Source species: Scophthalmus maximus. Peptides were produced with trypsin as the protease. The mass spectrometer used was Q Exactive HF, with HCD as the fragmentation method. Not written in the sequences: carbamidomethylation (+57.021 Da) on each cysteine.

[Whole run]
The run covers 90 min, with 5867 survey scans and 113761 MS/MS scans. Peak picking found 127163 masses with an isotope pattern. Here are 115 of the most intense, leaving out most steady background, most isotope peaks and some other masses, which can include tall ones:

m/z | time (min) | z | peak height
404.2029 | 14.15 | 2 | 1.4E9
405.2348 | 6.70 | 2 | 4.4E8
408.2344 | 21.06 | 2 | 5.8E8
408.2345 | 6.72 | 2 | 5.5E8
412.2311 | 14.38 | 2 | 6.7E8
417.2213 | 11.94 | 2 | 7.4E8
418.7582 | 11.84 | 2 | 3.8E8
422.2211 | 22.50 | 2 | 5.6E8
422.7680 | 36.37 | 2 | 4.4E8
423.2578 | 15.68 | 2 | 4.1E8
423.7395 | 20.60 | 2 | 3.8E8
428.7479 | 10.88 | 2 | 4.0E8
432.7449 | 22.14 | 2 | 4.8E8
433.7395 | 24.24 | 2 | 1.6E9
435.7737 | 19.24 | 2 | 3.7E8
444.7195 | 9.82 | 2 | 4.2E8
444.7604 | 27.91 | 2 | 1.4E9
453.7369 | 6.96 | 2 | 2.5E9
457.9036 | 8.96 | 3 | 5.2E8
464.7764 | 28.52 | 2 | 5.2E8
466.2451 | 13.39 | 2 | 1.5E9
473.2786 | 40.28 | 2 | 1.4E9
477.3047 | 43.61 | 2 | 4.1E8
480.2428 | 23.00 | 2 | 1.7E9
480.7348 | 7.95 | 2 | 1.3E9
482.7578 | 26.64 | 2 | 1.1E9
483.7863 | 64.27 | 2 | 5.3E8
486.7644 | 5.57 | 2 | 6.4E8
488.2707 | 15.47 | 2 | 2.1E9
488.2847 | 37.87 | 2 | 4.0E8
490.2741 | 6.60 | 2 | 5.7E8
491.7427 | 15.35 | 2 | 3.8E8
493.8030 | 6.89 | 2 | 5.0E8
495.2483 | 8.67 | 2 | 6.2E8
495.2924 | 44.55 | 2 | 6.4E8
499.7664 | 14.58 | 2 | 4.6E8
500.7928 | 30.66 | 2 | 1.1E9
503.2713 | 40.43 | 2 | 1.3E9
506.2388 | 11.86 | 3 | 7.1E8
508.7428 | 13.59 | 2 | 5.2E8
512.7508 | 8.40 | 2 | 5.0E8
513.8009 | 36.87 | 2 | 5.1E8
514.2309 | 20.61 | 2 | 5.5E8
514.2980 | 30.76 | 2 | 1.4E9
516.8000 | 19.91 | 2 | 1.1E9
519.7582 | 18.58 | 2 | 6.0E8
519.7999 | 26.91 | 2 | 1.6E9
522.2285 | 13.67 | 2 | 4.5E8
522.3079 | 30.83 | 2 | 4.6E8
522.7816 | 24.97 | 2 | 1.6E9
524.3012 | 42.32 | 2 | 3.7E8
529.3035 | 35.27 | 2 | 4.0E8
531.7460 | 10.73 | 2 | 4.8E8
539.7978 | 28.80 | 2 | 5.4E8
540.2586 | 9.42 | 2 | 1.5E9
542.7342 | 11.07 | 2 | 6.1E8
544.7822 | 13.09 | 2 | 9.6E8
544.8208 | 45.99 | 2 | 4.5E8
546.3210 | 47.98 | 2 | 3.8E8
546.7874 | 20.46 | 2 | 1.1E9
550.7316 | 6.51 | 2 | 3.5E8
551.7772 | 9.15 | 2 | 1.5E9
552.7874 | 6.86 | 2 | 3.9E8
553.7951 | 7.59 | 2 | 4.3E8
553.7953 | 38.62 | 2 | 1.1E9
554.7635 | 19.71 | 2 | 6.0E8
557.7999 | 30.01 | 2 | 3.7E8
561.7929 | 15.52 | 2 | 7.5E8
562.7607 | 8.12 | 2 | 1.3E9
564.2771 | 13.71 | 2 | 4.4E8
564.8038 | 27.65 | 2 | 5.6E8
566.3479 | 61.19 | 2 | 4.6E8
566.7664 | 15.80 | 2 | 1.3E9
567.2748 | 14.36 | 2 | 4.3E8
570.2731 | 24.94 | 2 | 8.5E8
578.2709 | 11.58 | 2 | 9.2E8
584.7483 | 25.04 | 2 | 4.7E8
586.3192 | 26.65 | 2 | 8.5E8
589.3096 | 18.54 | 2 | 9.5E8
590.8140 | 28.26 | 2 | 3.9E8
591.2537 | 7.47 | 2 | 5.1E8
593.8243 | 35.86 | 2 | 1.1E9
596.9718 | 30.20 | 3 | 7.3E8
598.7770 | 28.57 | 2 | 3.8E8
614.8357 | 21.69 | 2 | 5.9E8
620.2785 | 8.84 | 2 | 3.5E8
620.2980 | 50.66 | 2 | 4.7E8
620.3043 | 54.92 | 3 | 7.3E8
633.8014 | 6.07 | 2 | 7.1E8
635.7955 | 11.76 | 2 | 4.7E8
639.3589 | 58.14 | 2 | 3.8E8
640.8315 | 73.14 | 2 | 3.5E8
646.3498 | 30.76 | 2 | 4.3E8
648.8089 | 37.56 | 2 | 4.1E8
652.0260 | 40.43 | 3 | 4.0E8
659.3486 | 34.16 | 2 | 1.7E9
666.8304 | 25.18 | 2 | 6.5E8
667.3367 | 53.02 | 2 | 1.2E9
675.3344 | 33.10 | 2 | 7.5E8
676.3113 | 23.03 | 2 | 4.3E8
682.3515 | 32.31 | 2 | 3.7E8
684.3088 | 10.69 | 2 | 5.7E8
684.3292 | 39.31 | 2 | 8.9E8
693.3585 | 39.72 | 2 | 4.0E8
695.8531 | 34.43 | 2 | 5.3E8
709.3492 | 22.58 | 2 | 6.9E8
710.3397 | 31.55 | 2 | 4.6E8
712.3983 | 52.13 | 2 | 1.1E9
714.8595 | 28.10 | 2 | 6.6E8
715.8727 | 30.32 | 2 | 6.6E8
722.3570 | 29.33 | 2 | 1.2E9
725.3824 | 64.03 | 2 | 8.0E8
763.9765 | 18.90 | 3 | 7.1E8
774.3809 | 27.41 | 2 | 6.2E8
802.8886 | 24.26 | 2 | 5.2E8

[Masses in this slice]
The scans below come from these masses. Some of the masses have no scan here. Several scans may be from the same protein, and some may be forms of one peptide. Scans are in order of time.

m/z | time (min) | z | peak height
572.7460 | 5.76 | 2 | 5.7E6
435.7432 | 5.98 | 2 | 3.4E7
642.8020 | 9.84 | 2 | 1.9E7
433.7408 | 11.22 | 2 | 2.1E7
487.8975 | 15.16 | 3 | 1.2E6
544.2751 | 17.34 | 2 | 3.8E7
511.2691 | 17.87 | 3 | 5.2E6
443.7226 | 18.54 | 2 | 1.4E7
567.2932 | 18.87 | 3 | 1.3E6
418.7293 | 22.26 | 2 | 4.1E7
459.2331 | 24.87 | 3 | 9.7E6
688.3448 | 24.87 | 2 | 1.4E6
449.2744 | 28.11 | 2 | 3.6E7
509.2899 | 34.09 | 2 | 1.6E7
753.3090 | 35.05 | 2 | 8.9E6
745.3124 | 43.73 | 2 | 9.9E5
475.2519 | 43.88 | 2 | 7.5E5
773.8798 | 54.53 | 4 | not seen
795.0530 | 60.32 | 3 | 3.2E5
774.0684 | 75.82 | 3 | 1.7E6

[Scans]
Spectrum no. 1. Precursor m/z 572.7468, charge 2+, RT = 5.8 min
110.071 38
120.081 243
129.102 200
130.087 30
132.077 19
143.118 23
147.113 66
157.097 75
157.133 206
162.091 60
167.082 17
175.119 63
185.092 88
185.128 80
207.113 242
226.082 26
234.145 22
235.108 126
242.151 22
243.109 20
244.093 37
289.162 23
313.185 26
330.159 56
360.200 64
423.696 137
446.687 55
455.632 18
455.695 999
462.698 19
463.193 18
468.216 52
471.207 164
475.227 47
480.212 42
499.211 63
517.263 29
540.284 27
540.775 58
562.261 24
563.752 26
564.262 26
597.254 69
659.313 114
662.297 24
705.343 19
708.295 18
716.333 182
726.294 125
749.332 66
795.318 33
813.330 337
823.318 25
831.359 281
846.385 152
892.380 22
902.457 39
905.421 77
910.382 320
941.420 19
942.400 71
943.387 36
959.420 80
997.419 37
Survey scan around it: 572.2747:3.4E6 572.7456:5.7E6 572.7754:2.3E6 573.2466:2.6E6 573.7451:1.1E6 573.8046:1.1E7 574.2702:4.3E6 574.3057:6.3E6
Sequence: FSPSEESM[+15.9949]SK, 0.99
From: MACPF domain-containing protein (F2P81_016293, A0A6A4SHP5)
Explained peaks: {"imm F": 120.08, "y1-H2O": 129.10, "y1-NH3": 130.09, "y1": 147.11, "internal SP-CO": 157.10, "internal SP-H2O": 167.08, "internal SP": 185.09, "a2": 207.11, "y2": 234.15, "b2": 235.11, "y8-CH4SO^2": 423.70, "y8-H2O^2": 446.69, "y8^2": 455.70, "y4": 468.22, "y9^2": 499.21, "y5": 597.25, "y6-CH4SO": 662.30, "y6": 726.29, "y7-CH4SO": 749.33, "y7-H2O": 795.32, "y7": 813.33, "y8-CH4SO": 846.39, "y8-H2O": 892.38, "y8": 910.38, "y9": 997.42}

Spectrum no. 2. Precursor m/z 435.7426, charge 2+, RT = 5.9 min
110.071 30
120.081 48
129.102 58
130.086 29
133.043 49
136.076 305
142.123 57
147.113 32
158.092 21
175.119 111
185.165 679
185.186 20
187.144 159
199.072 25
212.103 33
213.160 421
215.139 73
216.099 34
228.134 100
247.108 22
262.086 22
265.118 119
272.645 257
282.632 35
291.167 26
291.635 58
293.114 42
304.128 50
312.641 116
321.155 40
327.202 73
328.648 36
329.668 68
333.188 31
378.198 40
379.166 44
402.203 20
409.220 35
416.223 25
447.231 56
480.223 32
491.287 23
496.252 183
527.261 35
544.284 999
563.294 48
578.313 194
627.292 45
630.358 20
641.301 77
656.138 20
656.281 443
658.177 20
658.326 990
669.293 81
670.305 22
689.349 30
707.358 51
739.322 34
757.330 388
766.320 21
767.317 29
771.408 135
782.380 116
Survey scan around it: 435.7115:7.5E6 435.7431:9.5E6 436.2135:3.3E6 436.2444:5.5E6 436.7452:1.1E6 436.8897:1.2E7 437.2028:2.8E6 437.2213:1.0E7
Sequence: VLNPNTGR, 0.99
From: MACPF domain-containing protein (F2P81_016293, A0A6A4SHP5)
Explained peaks: {"y1-NH3": 158.09, "y1": 175.12, "a2": 185.17, "internal NP": 212.10, "b2": 213.16, "internal NT": 216.10, "internal LN": 228.13, "y5^2": 272.65, "y6-NH3^2": 321.16, "b3": 327.20, "y6^2": 329.67, "y3": 333.19, "y4": 447.23, "y5-NH3": 527.26, "y5": 544.28, "y6-NH3": 641.30, "y6": 658.33, "y7": 771.41}

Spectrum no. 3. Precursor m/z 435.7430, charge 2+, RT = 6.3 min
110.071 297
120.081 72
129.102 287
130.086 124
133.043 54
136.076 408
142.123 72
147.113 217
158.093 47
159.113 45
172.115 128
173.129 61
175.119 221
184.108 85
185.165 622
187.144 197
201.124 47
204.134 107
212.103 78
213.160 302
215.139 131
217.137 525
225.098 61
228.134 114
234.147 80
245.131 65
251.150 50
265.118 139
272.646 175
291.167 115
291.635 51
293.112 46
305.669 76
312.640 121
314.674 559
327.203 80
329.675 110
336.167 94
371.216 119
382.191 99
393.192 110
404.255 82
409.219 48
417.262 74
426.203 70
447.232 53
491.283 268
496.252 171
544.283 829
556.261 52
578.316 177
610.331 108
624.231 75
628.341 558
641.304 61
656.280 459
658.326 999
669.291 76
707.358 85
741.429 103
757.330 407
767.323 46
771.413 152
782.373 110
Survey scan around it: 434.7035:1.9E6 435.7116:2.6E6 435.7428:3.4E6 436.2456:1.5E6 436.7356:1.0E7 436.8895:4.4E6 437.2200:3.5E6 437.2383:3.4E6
The same precursor as scan 2 and at about the same time. Recurring here: that scan's b2, b3, y1, y4, y5, y5^2, y6 and y7.
Sequence: VLNPNTGR, 0.98
From: MACPF domain-containing protein (F2P81_016293, A0A6A4SHP5)
Explained peaks: {"y1-NH3": 158.09, "y1": 175.12, "a2": 185.17, "b2": 213.16, "y5^2": 272.65, "b3": 327.20, "y4": 447.23, "y5": 544.28, "y6-NH3": 641.30, "y6": 658.33, "y7": 771.41}
Likely interfering peptide: MIHSLSGK, charge 2, m/z 436.73; its peaks: y1 147.11, y2 204.13, b2 245.13, y3 291.17, b3 382.19, y5 491.28, y6 628.34, y7 741.43

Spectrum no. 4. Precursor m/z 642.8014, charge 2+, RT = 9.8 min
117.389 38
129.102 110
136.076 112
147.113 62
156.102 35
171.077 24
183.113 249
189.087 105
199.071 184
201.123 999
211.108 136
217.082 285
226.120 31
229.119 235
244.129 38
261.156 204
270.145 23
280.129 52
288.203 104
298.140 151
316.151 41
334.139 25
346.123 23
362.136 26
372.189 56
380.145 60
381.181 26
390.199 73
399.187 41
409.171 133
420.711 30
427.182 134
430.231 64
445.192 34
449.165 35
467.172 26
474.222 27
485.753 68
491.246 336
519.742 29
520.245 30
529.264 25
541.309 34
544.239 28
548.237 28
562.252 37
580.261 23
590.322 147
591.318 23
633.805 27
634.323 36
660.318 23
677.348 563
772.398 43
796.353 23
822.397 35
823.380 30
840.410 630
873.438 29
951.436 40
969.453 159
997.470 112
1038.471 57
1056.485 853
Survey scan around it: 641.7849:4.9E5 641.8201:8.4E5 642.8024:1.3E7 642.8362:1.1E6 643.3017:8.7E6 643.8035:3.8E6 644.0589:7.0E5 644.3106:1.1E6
Sequence: EVSEYSVTENK, 0.99
From: MACPF domain-containing protein (F2P81_016293, A0A6A4SHP5)
Explained peaks: {"y1-H2O": 129.10, "imm Y": 136.08, "y1": 147.11, "internal SE-CO": 189.09, "internal SE-H2O": 199.07, "a2": 201.12, "b2-H2O": 211.11, "internal SE": 217.08, "b2": 229.12, "y2-NH3": 244.13, "y2": 261.16, "b3-H2O": 298.14, "b3": 316.15, "internal SEY-H2O": 362.14, "y3-H2O": 372.19, "internal SEY": 380.15, "y3": 390.20, "y7^2": 420.71, "b4-H2O": 427.18, "b4": 445.19, "y4-NH3": 474.22, "y4": 491.25, "y9-H2O^2": 519.74, "y9-H2O^2 iso1": 520.25, "y6-NH3": 660.32, "y6": 677.35, "y7-H2O": 822.40, "y7-NH3": 823.38, "y7": 840.41, "y8-H2O": 951.44, "y8": 969.45, "y9-H2O": 1038.47, "y9": 1056.49}

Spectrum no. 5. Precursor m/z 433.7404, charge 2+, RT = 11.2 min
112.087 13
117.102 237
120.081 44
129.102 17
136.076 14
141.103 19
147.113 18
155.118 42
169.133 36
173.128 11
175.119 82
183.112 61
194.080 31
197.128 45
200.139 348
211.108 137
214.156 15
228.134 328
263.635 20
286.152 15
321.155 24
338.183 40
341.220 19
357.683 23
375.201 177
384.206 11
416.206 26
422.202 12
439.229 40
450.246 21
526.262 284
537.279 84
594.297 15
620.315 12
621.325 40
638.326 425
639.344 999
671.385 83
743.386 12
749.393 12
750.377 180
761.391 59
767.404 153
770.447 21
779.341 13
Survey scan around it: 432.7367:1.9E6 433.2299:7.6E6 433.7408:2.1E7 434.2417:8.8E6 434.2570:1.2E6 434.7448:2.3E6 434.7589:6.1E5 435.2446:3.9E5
Sequence: VQLSTYR, 0.95
From: MACPF domain-containing protein (F2P81_016293, A0A6A4SHP5)
Explained peaks: {"imm R-NH3": 112.09, "imm Y": 136.08, "y1": 175.12, "a2": 200.14, "b2-NH3": 211.11, "b2": 228.13, "y4^2": 263.64, "y2-NH3": 321.16, "y2": 338.18, "b3": 341.22, "y6-H2O^2": 375.20, "y6^2": 384.21, "y3-NH3": 422.20, "y3": 439.23, "y4": 526.26, "y5": 639.34, "y6-H2O": 749.39, "y6-NH3": 750.38, "y6": 767.40}

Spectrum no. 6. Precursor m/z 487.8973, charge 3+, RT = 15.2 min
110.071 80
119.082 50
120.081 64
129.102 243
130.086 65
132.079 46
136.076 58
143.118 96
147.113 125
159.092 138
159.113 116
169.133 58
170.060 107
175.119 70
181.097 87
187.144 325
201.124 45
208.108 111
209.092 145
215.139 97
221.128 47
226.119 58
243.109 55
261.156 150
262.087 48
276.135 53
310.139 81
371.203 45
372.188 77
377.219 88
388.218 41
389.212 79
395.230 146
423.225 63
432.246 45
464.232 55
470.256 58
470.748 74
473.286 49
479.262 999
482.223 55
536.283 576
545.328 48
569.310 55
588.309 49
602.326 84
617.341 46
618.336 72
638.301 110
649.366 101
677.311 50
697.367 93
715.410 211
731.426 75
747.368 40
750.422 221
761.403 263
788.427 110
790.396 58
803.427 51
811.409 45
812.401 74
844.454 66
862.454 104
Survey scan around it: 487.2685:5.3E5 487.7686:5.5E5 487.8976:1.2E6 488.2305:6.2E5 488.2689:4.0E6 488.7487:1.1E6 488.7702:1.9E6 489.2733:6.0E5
Sequence: WANYHLEEAGSGK, 0.90
From: Putative plastin-2 (SMAX5B_004762, A0A2U9CAG0)
Explained peaks: {"imm H": 110.07, "y1-H2O": 129.10, "y1-NH3": 130.09, "imm Y": 136.08, "y1": 147.11, "imm W": 159.09, "y9^2": 464.23, "prec-NH3^3": 482.22, "y12^2": 638.30, "y7": 677.31, "y8": 790.40}

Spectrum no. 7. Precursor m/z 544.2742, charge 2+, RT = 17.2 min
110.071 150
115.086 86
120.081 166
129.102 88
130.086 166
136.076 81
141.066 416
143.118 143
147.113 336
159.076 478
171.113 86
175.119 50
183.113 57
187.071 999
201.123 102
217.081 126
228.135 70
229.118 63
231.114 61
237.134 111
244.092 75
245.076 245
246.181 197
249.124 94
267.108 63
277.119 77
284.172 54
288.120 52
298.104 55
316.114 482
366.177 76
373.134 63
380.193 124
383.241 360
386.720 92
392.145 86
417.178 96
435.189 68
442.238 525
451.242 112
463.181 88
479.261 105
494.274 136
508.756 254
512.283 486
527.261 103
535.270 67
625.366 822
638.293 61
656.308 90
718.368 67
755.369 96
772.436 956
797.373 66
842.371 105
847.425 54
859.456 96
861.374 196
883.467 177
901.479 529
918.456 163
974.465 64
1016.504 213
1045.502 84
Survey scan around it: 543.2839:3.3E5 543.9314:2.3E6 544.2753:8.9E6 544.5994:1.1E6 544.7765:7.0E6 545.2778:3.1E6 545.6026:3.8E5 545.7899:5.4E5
Sequence: ADEFLEHVK, 0.99
From: MACPF domain-containing protein (F2P81_016293, A0A6A4SHP5)
Explained peaks: {"imm H": 110.07, "imm F": 120.08, "y1-H2O": 129.10, "y1-NH3": 130.09, "y1": 147.11, "a2": 159.08, "b2": 187.07, "internal DE-CO": 217.08, "internal HV": 237.13, "internal DE": 245.08, "y2": 246.18, "internal EF-CO": 249.12, "internal EH": 267.11, "internal EF": 277.12, "a3": 288.12, "b3-H2O": 298.10, "b3": 316.11, "internal EHV": 366.18, "internal LEH": 380.19, "y3": 383.24, "y6^2": 386.72, "internal DEF": 392.15, "a4": 435.19, "y7-H2O^2": 442.24, "y7^2": 451.24, "b4": 463.18, "internal LEHV": 479.26, "y4-H2O": 494.27, "y8^2": 508.76, "y4": 512.28, "internal FLEH": 527.26, "prec-H2O^2": 535.27, "y5": 625.37, "y6": 772.44, "b7": 842.37, "y7-H2O": 883.47, "y7": 901.48, "y8": 1016.50}

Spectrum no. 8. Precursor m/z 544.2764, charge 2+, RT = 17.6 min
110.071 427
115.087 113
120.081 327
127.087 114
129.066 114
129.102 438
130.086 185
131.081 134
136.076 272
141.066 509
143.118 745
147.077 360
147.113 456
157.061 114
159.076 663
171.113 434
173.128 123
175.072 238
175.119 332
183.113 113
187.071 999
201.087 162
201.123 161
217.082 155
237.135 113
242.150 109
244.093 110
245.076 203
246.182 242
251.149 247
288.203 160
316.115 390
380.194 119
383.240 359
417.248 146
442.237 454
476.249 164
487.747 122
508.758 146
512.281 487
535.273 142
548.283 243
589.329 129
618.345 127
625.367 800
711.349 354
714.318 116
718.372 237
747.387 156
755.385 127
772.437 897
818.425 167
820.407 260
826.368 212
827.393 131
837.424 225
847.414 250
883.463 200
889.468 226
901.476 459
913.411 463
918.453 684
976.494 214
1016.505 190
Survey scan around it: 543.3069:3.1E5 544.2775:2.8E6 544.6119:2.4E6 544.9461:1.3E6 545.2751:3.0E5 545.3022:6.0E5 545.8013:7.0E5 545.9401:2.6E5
The same precursor as scan 7 and at about the same time. The peaks in common include that scan's y2, y3, y4, y5, y6, y7, y8 and y8^2.
Sequence: ADEFLEHVK, 0.99
From: MACPF domain-containing protein (F2P81_016293, A0A6A4SHP5)
Explained peaks: {"imm H": 110.07, "imm F": 120.08, "y1-H2O": 129.10, "y1-NH3": 130.09, "y1": 147.11, "a2": 159.08, "b2": 187.07, "internal DE-CO": 217.08, "internal HV": 237.14, "internal DE": 245.08, "y2": 246.18, "b3": 316.12, "internal LEH": 380.19, "y3": 383.24, "y7-H2O^2": 442.24, "y8^2": 508.76, "y4": 512.28, "prec-H2O^2": 535.27, "y5": 625.37, "y6": 772.44, "y7-H2O": 883.46, "y7": 901.48, "y8": 1016.51}

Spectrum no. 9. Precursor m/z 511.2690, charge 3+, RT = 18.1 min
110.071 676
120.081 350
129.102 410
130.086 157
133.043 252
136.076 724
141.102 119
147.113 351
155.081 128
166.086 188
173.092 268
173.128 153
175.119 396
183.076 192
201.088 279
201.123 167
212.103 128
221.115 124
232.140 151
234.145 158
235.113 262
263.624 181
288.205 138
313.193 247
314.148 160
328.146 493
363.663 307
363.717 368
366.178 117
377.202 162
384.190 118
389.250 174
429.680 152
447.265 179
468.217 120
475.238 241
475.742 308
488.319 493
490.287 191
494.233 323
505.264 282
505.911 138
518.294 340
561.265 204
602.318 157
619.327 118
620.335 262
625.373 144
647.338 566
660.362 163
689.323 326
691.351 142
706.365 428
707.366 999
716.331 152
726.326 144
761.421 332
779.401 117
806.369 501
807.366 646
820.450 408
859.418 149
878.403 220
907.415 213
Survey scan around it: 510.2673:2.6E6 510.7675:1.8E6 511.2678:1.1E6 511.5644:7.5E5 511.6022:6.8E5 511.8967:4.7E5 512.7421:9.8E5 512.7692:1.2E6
Sequence: REIYEDTHSLLR, 0.99
From: MACPF domain-containing protein (F2P81_016293, A0A6A4SHP5)
Explained peaks: {"imm H": 110.07, "imm Y": 136.08, "y1": 175.12, "y2": 288.21, "y5^2": 313.19, "y6^2": 363.72, "y4": 488.32, "prec-H2O^3": 505.26, "y5": 625.37, "b6": 806.37, "b7": 907.42}

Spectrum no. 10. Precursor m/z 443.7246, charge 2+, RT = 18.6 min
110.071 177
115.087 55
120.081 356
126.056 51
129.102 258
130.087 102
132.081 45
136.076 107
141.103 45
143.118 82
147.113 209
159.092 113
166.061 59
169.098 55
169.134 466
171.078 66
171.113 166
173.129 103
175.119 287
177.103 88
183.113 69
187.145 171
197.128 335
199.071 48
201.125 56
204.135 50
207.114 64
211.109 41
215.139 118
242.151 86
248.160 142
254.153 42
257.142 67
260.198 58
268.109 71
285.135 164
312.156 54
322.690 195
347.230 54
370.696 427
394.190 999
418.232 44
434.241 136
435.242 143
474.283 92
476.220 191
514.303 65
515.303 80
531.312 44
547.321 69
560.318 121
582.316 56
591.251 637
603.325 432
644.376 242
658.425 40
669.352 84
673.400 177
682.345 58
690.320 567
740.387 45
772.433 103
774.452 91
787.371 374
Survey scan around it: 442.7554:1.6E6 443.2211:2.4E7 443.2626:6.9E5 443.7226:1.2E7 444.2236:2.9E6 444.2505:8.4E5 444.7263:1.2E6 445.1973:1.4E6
Sequence: VPVDWDR, 0.85; else other, 0.15
From: Putative plastin-2 (SMAX5B_004762, A0A2U9CAG0)
Explained peaks: {"imm W": 159.09, "a2": 169.13, "y1": 175.12, "b2": 197.13, "internal PVD": 312.16, "y6^2": 394.19, "y3": 476.22, "y4": 591.25, "y5": 690.32, "y6": 787.37}

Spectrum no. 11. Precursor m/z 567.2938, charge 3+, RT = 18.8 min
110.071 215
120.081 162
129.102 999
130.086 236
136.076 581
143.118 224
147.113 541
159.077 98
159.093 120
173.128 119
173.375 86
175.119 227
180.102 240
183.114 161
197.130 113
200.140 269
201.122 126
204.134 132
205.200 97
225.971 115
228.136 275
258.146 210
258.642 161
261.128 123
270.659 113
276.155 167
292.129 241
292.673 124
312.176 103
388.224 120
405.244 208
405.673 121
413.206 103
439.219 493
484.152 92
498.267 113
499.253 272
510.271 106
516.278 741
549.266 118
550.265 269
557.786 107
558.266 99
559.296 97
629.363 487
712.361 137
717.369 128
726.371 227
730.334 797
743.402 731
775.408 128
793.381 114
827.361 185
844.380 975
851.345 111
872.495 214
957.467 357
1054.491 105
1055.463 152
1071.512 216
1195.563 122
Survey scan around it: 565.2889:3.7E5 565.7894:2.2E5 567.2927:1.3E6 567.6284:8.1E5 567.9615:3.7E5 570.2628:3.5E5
Sequence: KASTQLNLNYQYEK, 0.99
From: MACPF domain-containing protein (F2P81_016293, A0A6A4SHP5)
Explained peaks: {"y1-H2O": 129.10, "y1-NH3": 130.09, "imm Y": 136.08, "y1": 147.11, "internal AS": 159.08, "b2-NH3": 183.11, "b2": 200.14, "internal LN": 228.14, "y2-H2O": 258.15, "b5^2": 258.64, "y2": 276.16, "internal YQ": 292.13, "y3": 439.22, "b5-H2O": 498.27, "b5-NH3": 499.25, "b5": 516.28, "y4-H2O": 549.27, "b6": 629.36, "b7-NH3": 726.37, "y5": 730.33, "b7": 743.40, "y6-NH3": 827.36, "y6": 844.38, "y7": 957.47, "y8-NH3": 1054.49, "y8": 1071.51}

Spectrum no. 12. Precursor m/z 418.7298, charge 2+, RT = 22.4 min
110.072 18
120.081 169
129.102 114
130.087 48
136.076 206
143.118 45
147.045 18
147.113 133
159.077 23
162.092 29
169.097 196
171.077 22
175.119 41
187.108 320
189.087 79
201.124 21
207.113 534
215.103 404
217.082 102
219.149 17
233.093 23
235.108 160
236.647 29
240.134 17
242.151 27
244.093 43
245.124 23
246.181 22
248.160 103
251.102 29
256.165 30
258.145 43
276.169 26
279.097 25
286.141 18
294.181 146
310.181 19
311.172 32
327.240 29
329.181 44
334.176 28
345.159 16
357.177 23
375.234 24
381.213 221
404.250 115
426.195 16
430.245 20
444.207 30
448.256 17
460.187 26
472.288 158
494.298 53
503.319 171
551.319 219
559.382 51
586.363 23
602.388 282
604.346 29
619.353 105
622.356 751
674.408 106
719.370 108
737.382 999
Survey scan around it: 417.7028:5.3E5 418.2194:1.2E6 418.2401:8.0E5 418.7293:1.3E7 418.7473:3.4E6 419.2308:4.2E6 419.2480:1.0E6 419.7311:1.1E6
Sequence: VDAGLSFK, 0.99
From: MACPF domain-containing protein (F2P81_016293, A0A6A4SHP5)
Explained peaks: {"imm F": 120.08, "y1-H2O": 129.10, "y1-NH3": 130.09, "y1": 147.11, "a2": 187.11, "internal LS": 201.12, "internal SF-CO": 207.11, "b2": 215.10, "internal SF": 235.11, "internal AGL": 242.15, "internal DAG": 244.09, "a3": 258.15, "y2-H2O": 276.17, "b3": 286.14, "y2": 294.18, "internal AGLS": 329.18, "internal DAGL": 357.18, "y3": 381.21, "y4": 494.30, "y5": 551.32, "y6-H2O": 604.35, "y6": 622.36, "y7-H2O": 719.37, "y7": 737.38}

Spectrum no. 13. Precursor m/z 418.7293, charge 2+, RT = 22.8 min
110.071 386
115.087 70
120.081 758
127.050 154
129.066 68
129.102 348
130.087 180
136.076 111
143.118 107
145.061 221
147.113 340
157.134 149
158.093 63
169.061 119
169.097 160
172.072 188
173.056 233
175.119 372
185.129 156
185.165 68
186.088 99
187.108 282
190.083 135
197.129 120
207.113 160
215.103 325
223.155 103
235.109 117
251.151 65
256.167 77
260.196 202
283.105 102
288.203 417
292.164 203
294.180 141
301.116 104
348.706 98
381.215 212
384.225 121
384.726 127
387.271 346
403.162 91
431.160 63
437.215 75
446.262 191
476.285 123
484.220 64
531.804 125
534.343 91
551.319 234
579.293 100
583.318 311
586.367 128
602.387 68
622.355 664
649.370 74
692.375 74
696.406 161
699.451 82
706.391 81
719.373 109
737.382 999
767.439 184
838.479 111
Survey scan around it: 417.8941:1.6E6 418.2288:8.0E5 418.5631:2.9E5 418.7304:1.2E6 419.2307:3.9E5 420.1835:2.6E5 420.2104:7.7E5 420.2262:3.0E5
The same precursor as scan 12 and at about the same time. Shared peaks include that scan's b2, y1, y2, y3, y5, y6 and y7.
Sequence: VDAGLSFK, 0.99
From: MACPF domain-containing protein (F2P81_016293, A0A6A4SHP5)
Explained peaks: {"imm F": 120.08, "y1-H2O": 129.10, "y1-NH3": 130.09, "y1": 147.11, "a2": 187.11, "b2": 215.10, "y2": 294.18, "y3": 381.22, "y4-H2O": 476.29, "y5": 551.32, "y6": 622.36, "y7-H2O": 719.37, "y7": 737.38}
Likely interfering peptide: DGQLAALHGELK, charge 3, m/z 417.89; its peaks: b2 173.06, y2 260.20, b3 301.12, y4 446.26, y5 583.32, y6 696.41, y7 767.44, y8 838.48

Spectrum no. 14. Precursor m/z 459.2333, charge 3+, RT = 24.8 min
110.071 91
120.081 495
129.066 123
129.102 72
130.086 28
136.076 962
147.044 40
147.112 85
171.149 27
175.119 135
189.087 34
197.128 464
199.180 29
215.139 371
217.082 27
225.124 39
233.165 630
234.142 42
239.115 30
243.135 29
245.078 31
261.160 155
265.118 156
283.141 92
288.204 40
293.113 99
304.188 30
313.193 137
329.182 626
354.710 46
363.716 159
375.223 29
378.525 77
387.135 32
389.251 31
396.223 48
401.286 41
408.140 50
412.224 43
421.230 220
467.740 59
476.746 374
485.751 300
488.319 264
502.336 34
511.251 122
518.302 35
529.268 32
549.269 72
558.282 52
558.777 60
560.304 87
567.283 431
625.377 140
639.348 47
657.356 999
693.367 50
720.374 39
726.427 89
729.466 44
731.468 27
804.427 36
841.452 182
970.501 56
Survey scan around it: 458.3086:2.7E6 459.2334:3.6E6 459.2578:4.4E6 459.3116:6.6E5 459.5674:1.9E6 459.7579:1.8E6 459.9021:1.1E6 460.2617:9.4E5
Compared with scan 9, this peptide measures about 156.11 Da lighter. Recurring here: scan 9's y1, y2, y4, y5, y5^2 and y6^2.
Sequence: EIYEDTHSLLR, 0.99
From: MACPF domain-containing protein (F2P81_016293, A0A6A4SHP5)
Explained peaks: {"imm H": 110.07, "imm Y": 136.08, "y1": 175.12, "internal DT-CO": 189.09, "a2": 215.14, "internal DT": 217.08, "b2-H2O": 225.12, "internal TH": 239.12, "b2": 243.14, "internal ED": 245.08, "internal YE-CO": 265.12, "y2": 288.20, "internal YE": 293.11, "y5-H2O^2": 304.19, "y5^2": 313.19, "y6-H2O^2": 354.71, "y6^2": 363.72, "y9^3": 378.53, "y3": 401.29, "internal YED": 408.14, "y7-H2O^2": 412.22, "y7^2": 421.23, "y8-H2O^2": 476.75, "y8^2": 485.75, "y4": 488.32, "y9-H2O^2": 558.28, "y9^2": 567.28, "y5": 625.38, "y6": 726.43, "y7": 841.45, "y8": 970.50}
Likely interfering peptide: LFPGQLDK, charge 2, m/z 459.26; its peaks: y1 147.11, b2 261.16, y3 375.22, y5 560.30, y6 657.36, y7 804.43

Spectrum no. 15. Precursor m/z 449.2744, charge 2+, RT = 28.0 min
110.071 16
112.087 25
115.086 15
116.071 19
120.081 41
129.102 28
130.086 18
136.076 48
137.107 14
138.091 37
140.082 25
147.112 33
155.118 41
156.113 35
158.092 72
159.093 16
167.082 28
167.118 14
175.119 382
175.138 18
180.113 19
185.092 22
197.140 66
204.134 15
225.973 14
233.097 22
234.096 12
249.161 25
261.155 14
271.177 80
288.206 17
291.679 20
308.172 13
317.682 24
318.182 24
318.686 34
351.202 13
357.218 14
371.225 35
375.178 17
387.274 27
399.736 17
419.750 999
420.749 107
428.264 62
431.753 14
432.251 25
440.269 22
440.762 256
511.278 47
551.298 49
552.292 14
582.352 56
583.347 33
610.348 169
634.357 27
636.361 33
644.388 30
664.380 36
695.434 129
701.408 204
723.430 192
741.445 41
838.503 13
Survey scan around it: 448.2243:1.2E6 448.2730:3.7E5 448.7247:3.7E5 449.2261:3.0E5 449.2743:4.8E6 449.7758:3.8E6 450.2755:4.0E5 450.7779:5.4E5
Sequence: unknown

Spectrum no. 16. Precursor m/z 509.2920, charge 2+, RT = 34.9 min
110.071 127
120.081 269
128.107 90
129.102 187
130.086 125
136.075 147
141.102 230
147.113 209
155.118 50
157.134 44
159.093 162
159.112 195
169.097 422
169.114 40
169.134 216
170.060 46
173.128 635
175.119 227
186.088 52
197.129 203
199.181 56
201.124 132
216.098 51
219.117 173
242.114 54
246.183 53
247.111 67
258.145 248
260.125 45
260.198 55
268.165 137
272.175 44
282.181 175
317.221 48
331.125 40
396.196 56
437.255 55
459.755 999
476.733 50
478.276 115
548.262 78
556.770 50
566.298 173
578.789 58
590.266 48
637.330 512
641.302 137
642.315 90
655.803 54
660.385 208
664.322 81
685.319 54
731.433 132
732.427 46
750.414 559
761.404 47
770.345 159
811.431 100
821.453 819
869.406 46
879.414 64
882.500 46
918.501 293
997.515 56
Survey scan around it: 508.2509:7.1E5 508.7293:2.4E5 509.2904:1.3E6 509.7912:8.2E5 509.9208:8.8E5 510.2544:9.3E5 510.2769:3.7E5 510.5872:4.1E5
Sequence: VPALAEYVR, 0.99
From: CutA-like (F2P81_009909, A0A6A4SWD8)
Explained peaks: {"imm Y": 136.08, "internal PA-CO": 141.10, "internal PA": 169.10, "a2": 169.13, "y1": 175.12, "b2": 197.13, "b3": 268.17, "internal PAL": 282.18, "y3": 437.26, "y8^2": 459.76, "y4": 566.30, "y5": 637.33, "y6": 750.41, "y7": 821.45, "y8": 918.50}

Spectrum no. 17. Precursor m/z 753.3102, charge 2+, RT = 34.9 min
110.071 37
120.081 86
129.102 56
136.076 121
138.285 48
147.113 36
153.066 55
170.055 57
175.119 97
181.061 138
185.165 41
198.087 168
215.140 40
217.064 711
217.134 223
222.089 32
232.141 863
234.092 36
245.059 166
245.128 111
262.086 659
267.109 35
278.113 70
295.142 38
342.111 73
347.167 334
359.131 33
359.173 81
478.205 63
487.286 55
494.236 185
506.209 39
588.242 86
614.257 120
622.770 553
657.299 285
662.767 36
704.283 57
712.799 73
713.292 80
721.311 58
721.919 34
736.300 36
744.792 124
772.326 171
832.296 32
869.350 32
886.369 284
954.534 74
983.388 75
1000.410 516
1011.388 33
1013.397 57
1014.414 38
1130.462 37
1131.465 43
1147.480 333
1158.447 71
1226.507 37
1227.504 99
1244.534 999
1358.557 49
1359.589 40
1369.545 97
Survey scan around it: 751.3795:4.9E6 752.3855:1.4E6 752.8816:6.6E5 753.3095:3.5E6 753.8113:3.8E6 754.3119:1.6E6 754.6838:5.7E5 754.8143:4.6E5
Sequence: M[+15.9949]NPFNNDYFN[+0.9840]GR, 0.99
From: MACPF domain-containing protein (F2P81_016293, A0A6A4SHP5)
Explained peaks: {"imm F": 120.08, "imm Y": 136.08, "y1": 175.12, "b2-CH4SO": 198.09, "internal PF-CO": 217.13, "y2": 232.14, "a2": 234.09, "b2-NH3": 245.06, "internal PF": 245.13, "b2": 262.09, "b3-CH4SO": 295.14, "b3-NH3": 342.11, "y3": 347.17, "internal NPF": 359.17, "y4": 494.24, "b4": 506.21, "internal PFNND": 588.24, "y10-NH3^2": 614.26, "y10^2": 622.77, "y5": 657.30, "prec-CH4SO^2": 721.31, "prec-NH3^2": 744.79, "y6": 772.33, "b7-NH3": 832.30, "y7-NH3": 869.35, "y7": 886.37, "y8-NH3": 983.39, "y8": 1000.41, "y9-NH3": 1130.46, "y9-NH3 iso1": 1131.47, "y9": 1147.48, "y10-NH3": 1227.50, "y10": 1244.53}

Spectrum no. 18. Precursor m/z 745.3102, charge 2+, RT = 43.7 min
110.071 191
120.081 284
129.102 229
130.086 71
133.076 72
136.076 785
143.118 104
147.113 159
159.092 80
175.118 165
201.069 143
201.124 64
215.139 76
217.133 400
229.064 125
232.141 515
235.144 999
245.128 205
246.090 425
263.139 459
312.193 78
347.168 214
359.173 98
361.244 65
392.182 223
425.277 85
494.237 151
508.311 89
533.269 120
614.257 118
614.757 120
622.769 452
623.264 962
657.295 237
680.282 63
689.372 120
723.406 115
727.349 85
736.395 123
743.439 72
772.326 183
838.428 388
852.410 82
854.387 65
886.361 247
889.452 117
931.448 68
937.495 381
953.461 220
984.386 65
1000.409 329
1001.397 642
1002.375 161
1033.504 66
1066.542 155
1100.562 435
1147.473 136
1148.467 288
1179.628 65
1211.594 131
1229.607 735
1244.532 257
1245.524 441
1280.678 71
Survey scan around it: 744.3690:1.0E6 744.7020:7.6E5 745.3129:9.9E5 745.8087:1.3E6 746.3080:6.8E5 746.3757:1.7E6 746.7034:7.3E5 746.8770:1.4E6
Against scan 17, this peptide measures about 16.00 Da lighter. Recurring here: scan 17's y4, y5, y6, y7, y8, y9, y10 and y10^2. Shifted by that mass: scan 17's b2 to 246.09.
Sequence: MNPFNNDYFN[+0.9840]GR, 0.99
From: MACPF domain-containing protein (F2P81_016293, A0A6A4SHP5)
Explained peaks: {"imm F": 120.08, "imm Y": 136.08, "y1": 175.12, "b2-NH3": 229.06, "y2": 232.14, "b2": 246.09, "y3": 347.17, "internal NPF": 359.17, "y4": 494.24, "y10-NH3^2": 614.26, "y10-NH3^2 iso1": 614.76, "y10^2": 622.77, "y5": 657.30, "y6": 772.33, "y7": 886.36, "y8": 1000.41, "y9": 1147.47, "y10": 1244.53}

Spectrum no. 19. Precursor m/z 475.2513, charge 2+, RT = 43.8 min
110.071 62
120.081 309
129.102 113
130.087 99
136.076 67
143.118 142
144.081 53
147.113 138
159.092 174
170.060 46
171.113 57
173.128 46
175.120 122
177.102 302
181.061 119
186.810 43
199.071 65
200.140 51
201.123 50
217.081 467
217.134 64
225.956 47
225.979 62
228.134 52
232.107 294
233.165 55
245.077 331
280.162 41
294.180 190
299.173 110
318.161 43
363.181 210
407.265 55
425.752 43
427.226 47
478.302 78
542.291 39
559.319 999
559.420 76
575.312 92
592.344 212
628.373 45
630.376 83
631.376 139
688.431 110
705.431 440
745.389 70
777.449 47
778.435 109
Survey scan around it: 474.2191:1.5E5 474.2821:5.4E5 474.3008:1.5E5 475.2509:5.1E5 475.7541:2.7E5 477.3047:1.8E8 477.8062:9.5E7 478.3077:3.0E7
Sequence: DELNALFK, 0.99
From: Putative plastin-2 (SMAX5B_004762, A0A2U9CAG0)
Explained peaks: {"imm F": 120.08, "y1-H2O": 129.10, "y1-NH3": 130.09, "y1": 147.11, "a2": 217.08, "b2": 245.08, "y2": 294.18, "internal LNA": 299.17, "y3": 407.27, "y4": 478.30, "y5-NH3": 575.31, "y5": 592.34, "y6": 705.43}

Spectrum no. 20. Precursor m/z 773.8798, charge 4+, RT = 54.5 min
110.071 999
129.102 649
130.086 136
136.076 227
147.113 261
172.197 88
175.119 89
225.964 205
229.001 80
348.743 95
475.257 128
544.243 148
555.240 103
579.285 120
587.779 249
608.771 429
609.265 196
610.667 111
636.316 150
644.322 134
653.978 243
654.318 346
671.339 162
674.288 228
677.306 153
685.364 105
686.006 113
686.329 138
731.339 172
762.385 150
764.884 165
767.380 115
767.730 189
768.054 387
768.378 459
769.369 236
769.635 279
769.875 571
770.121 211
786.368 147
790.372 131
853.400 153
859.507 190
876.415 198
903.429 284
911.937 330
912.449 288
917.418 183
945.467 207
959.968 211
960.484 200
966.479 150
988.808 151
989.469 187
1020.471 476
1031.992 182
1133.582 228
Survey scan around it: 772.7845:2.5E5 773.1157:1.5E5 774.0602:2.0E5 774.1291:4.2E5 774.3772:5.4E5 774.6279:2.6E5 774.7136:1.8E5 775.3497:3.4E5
Sequence: KMDEYVASLHLTTFDAHLTELSDEQAK, 0.90
From: Adenosylhomocysteinase (F2P81_012700, A0A6A4SY50)
Explained peaks: {"imm H": 110.07, "y1-H2O": 129.10, "y1-NH3": 130.09, "imm Y": 136.08, "y1": 147.11, "y4": 475.26, "b10^2": 587.78, "b11^2": 644.32, "b17^3": 653.98, "b17^3 iso1": 654.32, "y12^2": 671.34, "y6": 677.31, "y18^3": 686.01, "b12-NH3^2": 686.33, "b20^3": 768.38, "prec-H2O^4": 769.37, "prec-NH3^4": 769.64, "b15^2": 876.42, "y16^2": 903.43, "b16^2": 911.94, "y17^2": 959.97, "y26^3": 988.81, "y9": 1020.47, "y10": 1133.58}

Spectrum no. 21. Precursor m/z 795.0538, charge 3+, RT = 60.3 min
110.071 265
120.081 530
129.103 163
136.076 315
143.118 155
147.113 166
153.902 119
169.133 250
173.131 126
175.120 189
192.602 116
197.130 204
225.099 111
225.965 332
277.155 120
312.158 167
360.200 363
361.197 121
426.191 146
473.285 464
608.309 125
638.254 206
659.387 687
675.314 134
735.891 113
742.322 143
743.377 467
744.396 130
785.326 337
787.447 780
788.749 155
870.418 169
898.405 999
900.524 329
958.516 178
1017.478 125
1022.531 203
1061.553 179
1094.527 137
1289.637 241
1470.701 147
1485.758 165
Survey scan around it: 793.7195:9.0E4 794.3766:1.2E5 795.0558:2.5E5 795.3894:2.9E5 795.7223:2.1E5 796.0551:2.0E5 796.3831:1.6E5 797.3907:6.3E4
Sequence: SHSNPDFLPVDNCLQSVLGQR, 0.99
From: Adenosylhomocysteinase (F2P81_012700, A0A6A4SY50)
Explained peaks: {"imm H": 110.07, "imm F": 120.08, "internal PV-CO": 169.13, "y1": 175.12, "internal PV": 197.13, "b2": 225.10, "internal PVD": 312.16, "y3": 360.20, "y4": 473.29, "b6": 638.25, "y6": 659.39, "b13^2": 742.32, "y13^2": 743.38, "b7": 785.33, "y7": 787.45, "a8": 870.42, "b8": 898.41, "y8": 900.52, "b10": 1094.53, "y11": 1289.64, "y13": 1485.76}

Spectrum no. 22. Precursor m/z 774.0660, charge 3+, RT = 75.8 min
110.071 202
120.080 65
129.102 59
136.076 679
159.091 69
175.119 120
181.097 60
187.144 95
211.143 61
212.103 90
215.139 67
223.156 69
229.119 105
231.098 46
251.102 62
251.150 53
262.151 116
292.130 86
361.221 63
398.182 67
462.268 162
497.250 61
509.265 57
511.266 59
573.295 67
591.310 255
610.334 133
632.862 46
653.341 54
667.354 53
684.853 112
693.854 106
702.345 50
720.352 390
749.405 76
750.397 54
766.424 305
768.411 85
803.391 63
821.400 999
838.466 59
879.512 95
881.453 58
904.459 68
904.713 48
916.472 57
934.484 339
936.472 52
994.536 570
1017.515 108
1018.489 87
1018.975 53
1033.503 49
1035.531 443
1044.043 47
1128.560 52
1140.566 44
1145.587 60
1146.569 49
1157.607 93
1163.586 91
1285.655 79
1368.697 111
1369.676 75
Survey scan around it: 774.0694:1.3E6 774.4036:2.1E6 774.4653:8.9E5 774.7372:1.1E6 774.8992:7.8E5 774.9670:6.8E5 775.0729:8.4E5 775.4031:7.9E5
Sequence: LPWNVGVLDYQTLTEETVSR, 0.99
From: a variant or close relative of MACPF domain-containing protein (F2P81_016293, A0A6A4SHP5)
Explained peaks: {"imm Y": 136.08, "imm W": 159.09, "y1": 175.12, "internal TL-CO": 187.14, "b2": 211.14, "internal TL": 215.14, "internal LD": 229.12, "internal TE": 231.10, "y2": 262.15, "internal YQ": 292.13, "y3": 361.22, "internal PWN": 398.18, "y4": 462.27, "internal PWNV": 497.25, "y9-H2O^2": 509.27, "b4": 511.27, "y5-H2O": 573.30, "y5": 591.31, "b5": 610.33, "internal PWNVGV": 653.34, "b6": 667.35, "y6-H2O": 702.35, "y6": 720.35, "b7-NH3": 749.41, "b7": 766.42, "y7-H2O": 803.39, "y7": 821.40, "b8": 879.51, "y8-H2O": 916.47, "y8": 934.48, "b9": 994.54, "y9-H2O": 1017.52, "y9": 1035.53, "b10-NH3": 1140.57, "y10-H2O": 1145.59, "y10-NH3": 1146.57, "b10": 1157.61, "y10": 1163.59, "b11": 1285.66, "b12-H2O": 1368.70, "b12-NH3": 1369.68}

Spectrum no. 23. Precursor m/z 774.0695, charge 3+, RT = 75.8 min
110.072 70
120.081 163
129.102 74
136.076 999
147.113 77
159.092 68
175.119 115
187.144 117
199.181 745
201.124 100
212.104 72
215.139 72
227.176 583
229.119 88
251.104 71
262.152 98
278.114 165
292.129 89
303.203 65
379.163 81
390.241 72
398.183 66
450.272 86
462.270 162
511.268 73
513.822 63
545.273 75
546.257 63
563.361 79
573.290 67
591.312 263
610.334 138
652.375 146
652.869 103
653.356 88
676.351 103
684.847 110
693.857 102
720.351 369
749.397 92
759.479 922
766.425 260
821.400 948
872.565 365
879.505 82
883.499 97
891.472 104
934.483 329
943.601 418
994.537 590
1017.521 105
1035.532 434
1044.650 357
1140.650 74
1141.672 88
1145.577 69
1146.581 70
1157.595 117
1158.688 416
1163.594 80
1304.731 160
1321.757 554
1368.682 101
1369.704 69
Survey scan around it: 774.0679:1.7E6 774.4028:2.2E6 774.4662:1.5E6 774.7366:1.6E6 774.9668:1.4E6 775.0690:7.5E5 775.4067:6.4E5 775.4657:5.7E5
The same precursor as scan 22 and at about the same time. Shared peaks include that scan's y2, y4, y5, y6, y7, y8, y9 and y10.
Sequence: LPWNVGVLDYQTLTEETVSR, 0.99
From: a variant or close relative of MACPF domain-containing protein (F2P81_016293, A0A6A4SHP5)
Explained peaks: {"imm Y": 136.08, "imm W": 159.09, "y1": 175.12, "internal TL-CO": 187.14, "internal TV": 201.12, "internal TL": 215.14, "internal LD": 229.12, "y2": 262.15, "internal YQ": 292.13, "internal PWN": 398.18, "y4": 462.27, "b4": 511.27, "y5": 591.31, "b5": 610.33, "y6": 720.35, "b7-NH3": 749.40, "b7": 766.43, "y7": 821.40, "b8": 879.51, "y8": 934.48, "b9": 994.54, "y9-H2O": 1017.52, "y9": 1035.53, "y10-H2O": 1145.58, "y10-H2O iso1": 1146.58, "b10": 1157.60, "y10": 1163.59, "b12-H2O": 1368.68}

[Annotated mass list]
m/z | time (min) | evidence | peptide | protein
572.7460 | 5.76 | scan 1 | FSPSEESM[+15.9949]SK | MACPF domain-containing protein (A0A6A4SHP5)
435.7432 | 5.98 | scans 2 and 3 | VLNPNTGR | MACPF domain-containing protein (A0A6A4SHP5)
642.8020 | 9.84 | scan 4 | EVSEYSVTENK | MACPF domain-containing protein (A0A6A4SHP5)
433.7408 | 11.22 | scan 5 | VQLSTYR | MACPF domain-containing protein (A0A6A4SHP5)
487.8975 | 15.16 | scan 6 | WANYHLEEAGSGK | Putative plastin-2 (A0A2U9CAG0)
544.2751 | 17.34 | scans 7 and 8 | ADEFLEHVK | MACPF domain-containing protein (A0A6A4SHP5)
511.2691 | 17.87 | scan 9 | REIYEDTHSLLR | MACPF domain-containing protein (A0A6A4SHP5)
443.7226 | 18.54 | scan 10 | VPVDWDR | Putative plastin-2 (A0A2U9CAG0)
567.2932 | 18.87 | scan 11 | KASTQLNLNYQYEK | MACPF domain-containing protein (A0A6A4SHP5)
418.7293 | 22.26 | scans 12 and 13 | VDAGLSFK | MACPF domain-containing protein (A0A6A4SHP5)
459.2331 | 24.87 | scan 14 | EIYEDTHSLLR | MACPF domain-containing protein (A0A6A4SHP5)
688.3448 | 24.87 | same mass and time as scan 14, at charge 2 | EIYEDTHSLLR | MACPF domain-containing protein (A0A6A4SHP5)
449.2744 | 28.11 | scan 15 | unassigned | -
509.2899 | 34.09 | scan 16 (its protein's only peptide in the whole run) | VPALAEYVR | CutA-like (A0A6A4SWD8) (rests on one peptide)
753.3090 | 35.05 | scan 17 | M[+15.9949]NPFNNDYFN[+0.9840]GR | MACPF domain-containing protein (A0A6A4SHP5)
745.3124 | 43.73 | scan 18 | MNPFNNDYFN[+0.9840]GR | MACPF domain-containing protein (A0A6A4SHP5)
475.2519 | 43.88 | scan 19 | DELNALFK | Putative plastin-2 (A0A2U9CAG0)
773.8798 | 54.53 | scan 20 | KMDEYVASLHLTTFDAHLTELSDEQAK | Adenosylhomocysteinase (A0A6A4SY50)
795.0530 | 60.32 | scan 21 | SHSNPDFLPVDNCLQSVLGQR | Adenosylhomocysteinase (A0A6A4SY50)
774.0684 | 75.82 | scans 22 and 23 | LPWNVGVLDYQTLTEETVSR | a variant or close relative of MACPF domain-containing protein (A0A6A4SHP5)

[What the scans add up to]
- Scans 1, 2, 3, 4, 5, 7, 8, 9, 11, 12, 13, 14, 17, 18, 22 and 23: 11 peptides of MACPF domain-containing protein (F2P81_016293, A0A6A4SHP5) or of its close relatives.
- Scans 6, 10 and 19: 3 peptides of Putative plastin-2 (SMAX5B_004762, A0A2U9CAG0). These scans cover residues 93-100, 327-339 and 489-495 of its 680 residues.
- Scans 20 and 21: 2 peptides of Adenosylhomocysteinase (F2P81_012700, A0A6A4SY50). These scans cover residues 507-533 and 1349-1369 of its 1400 residues.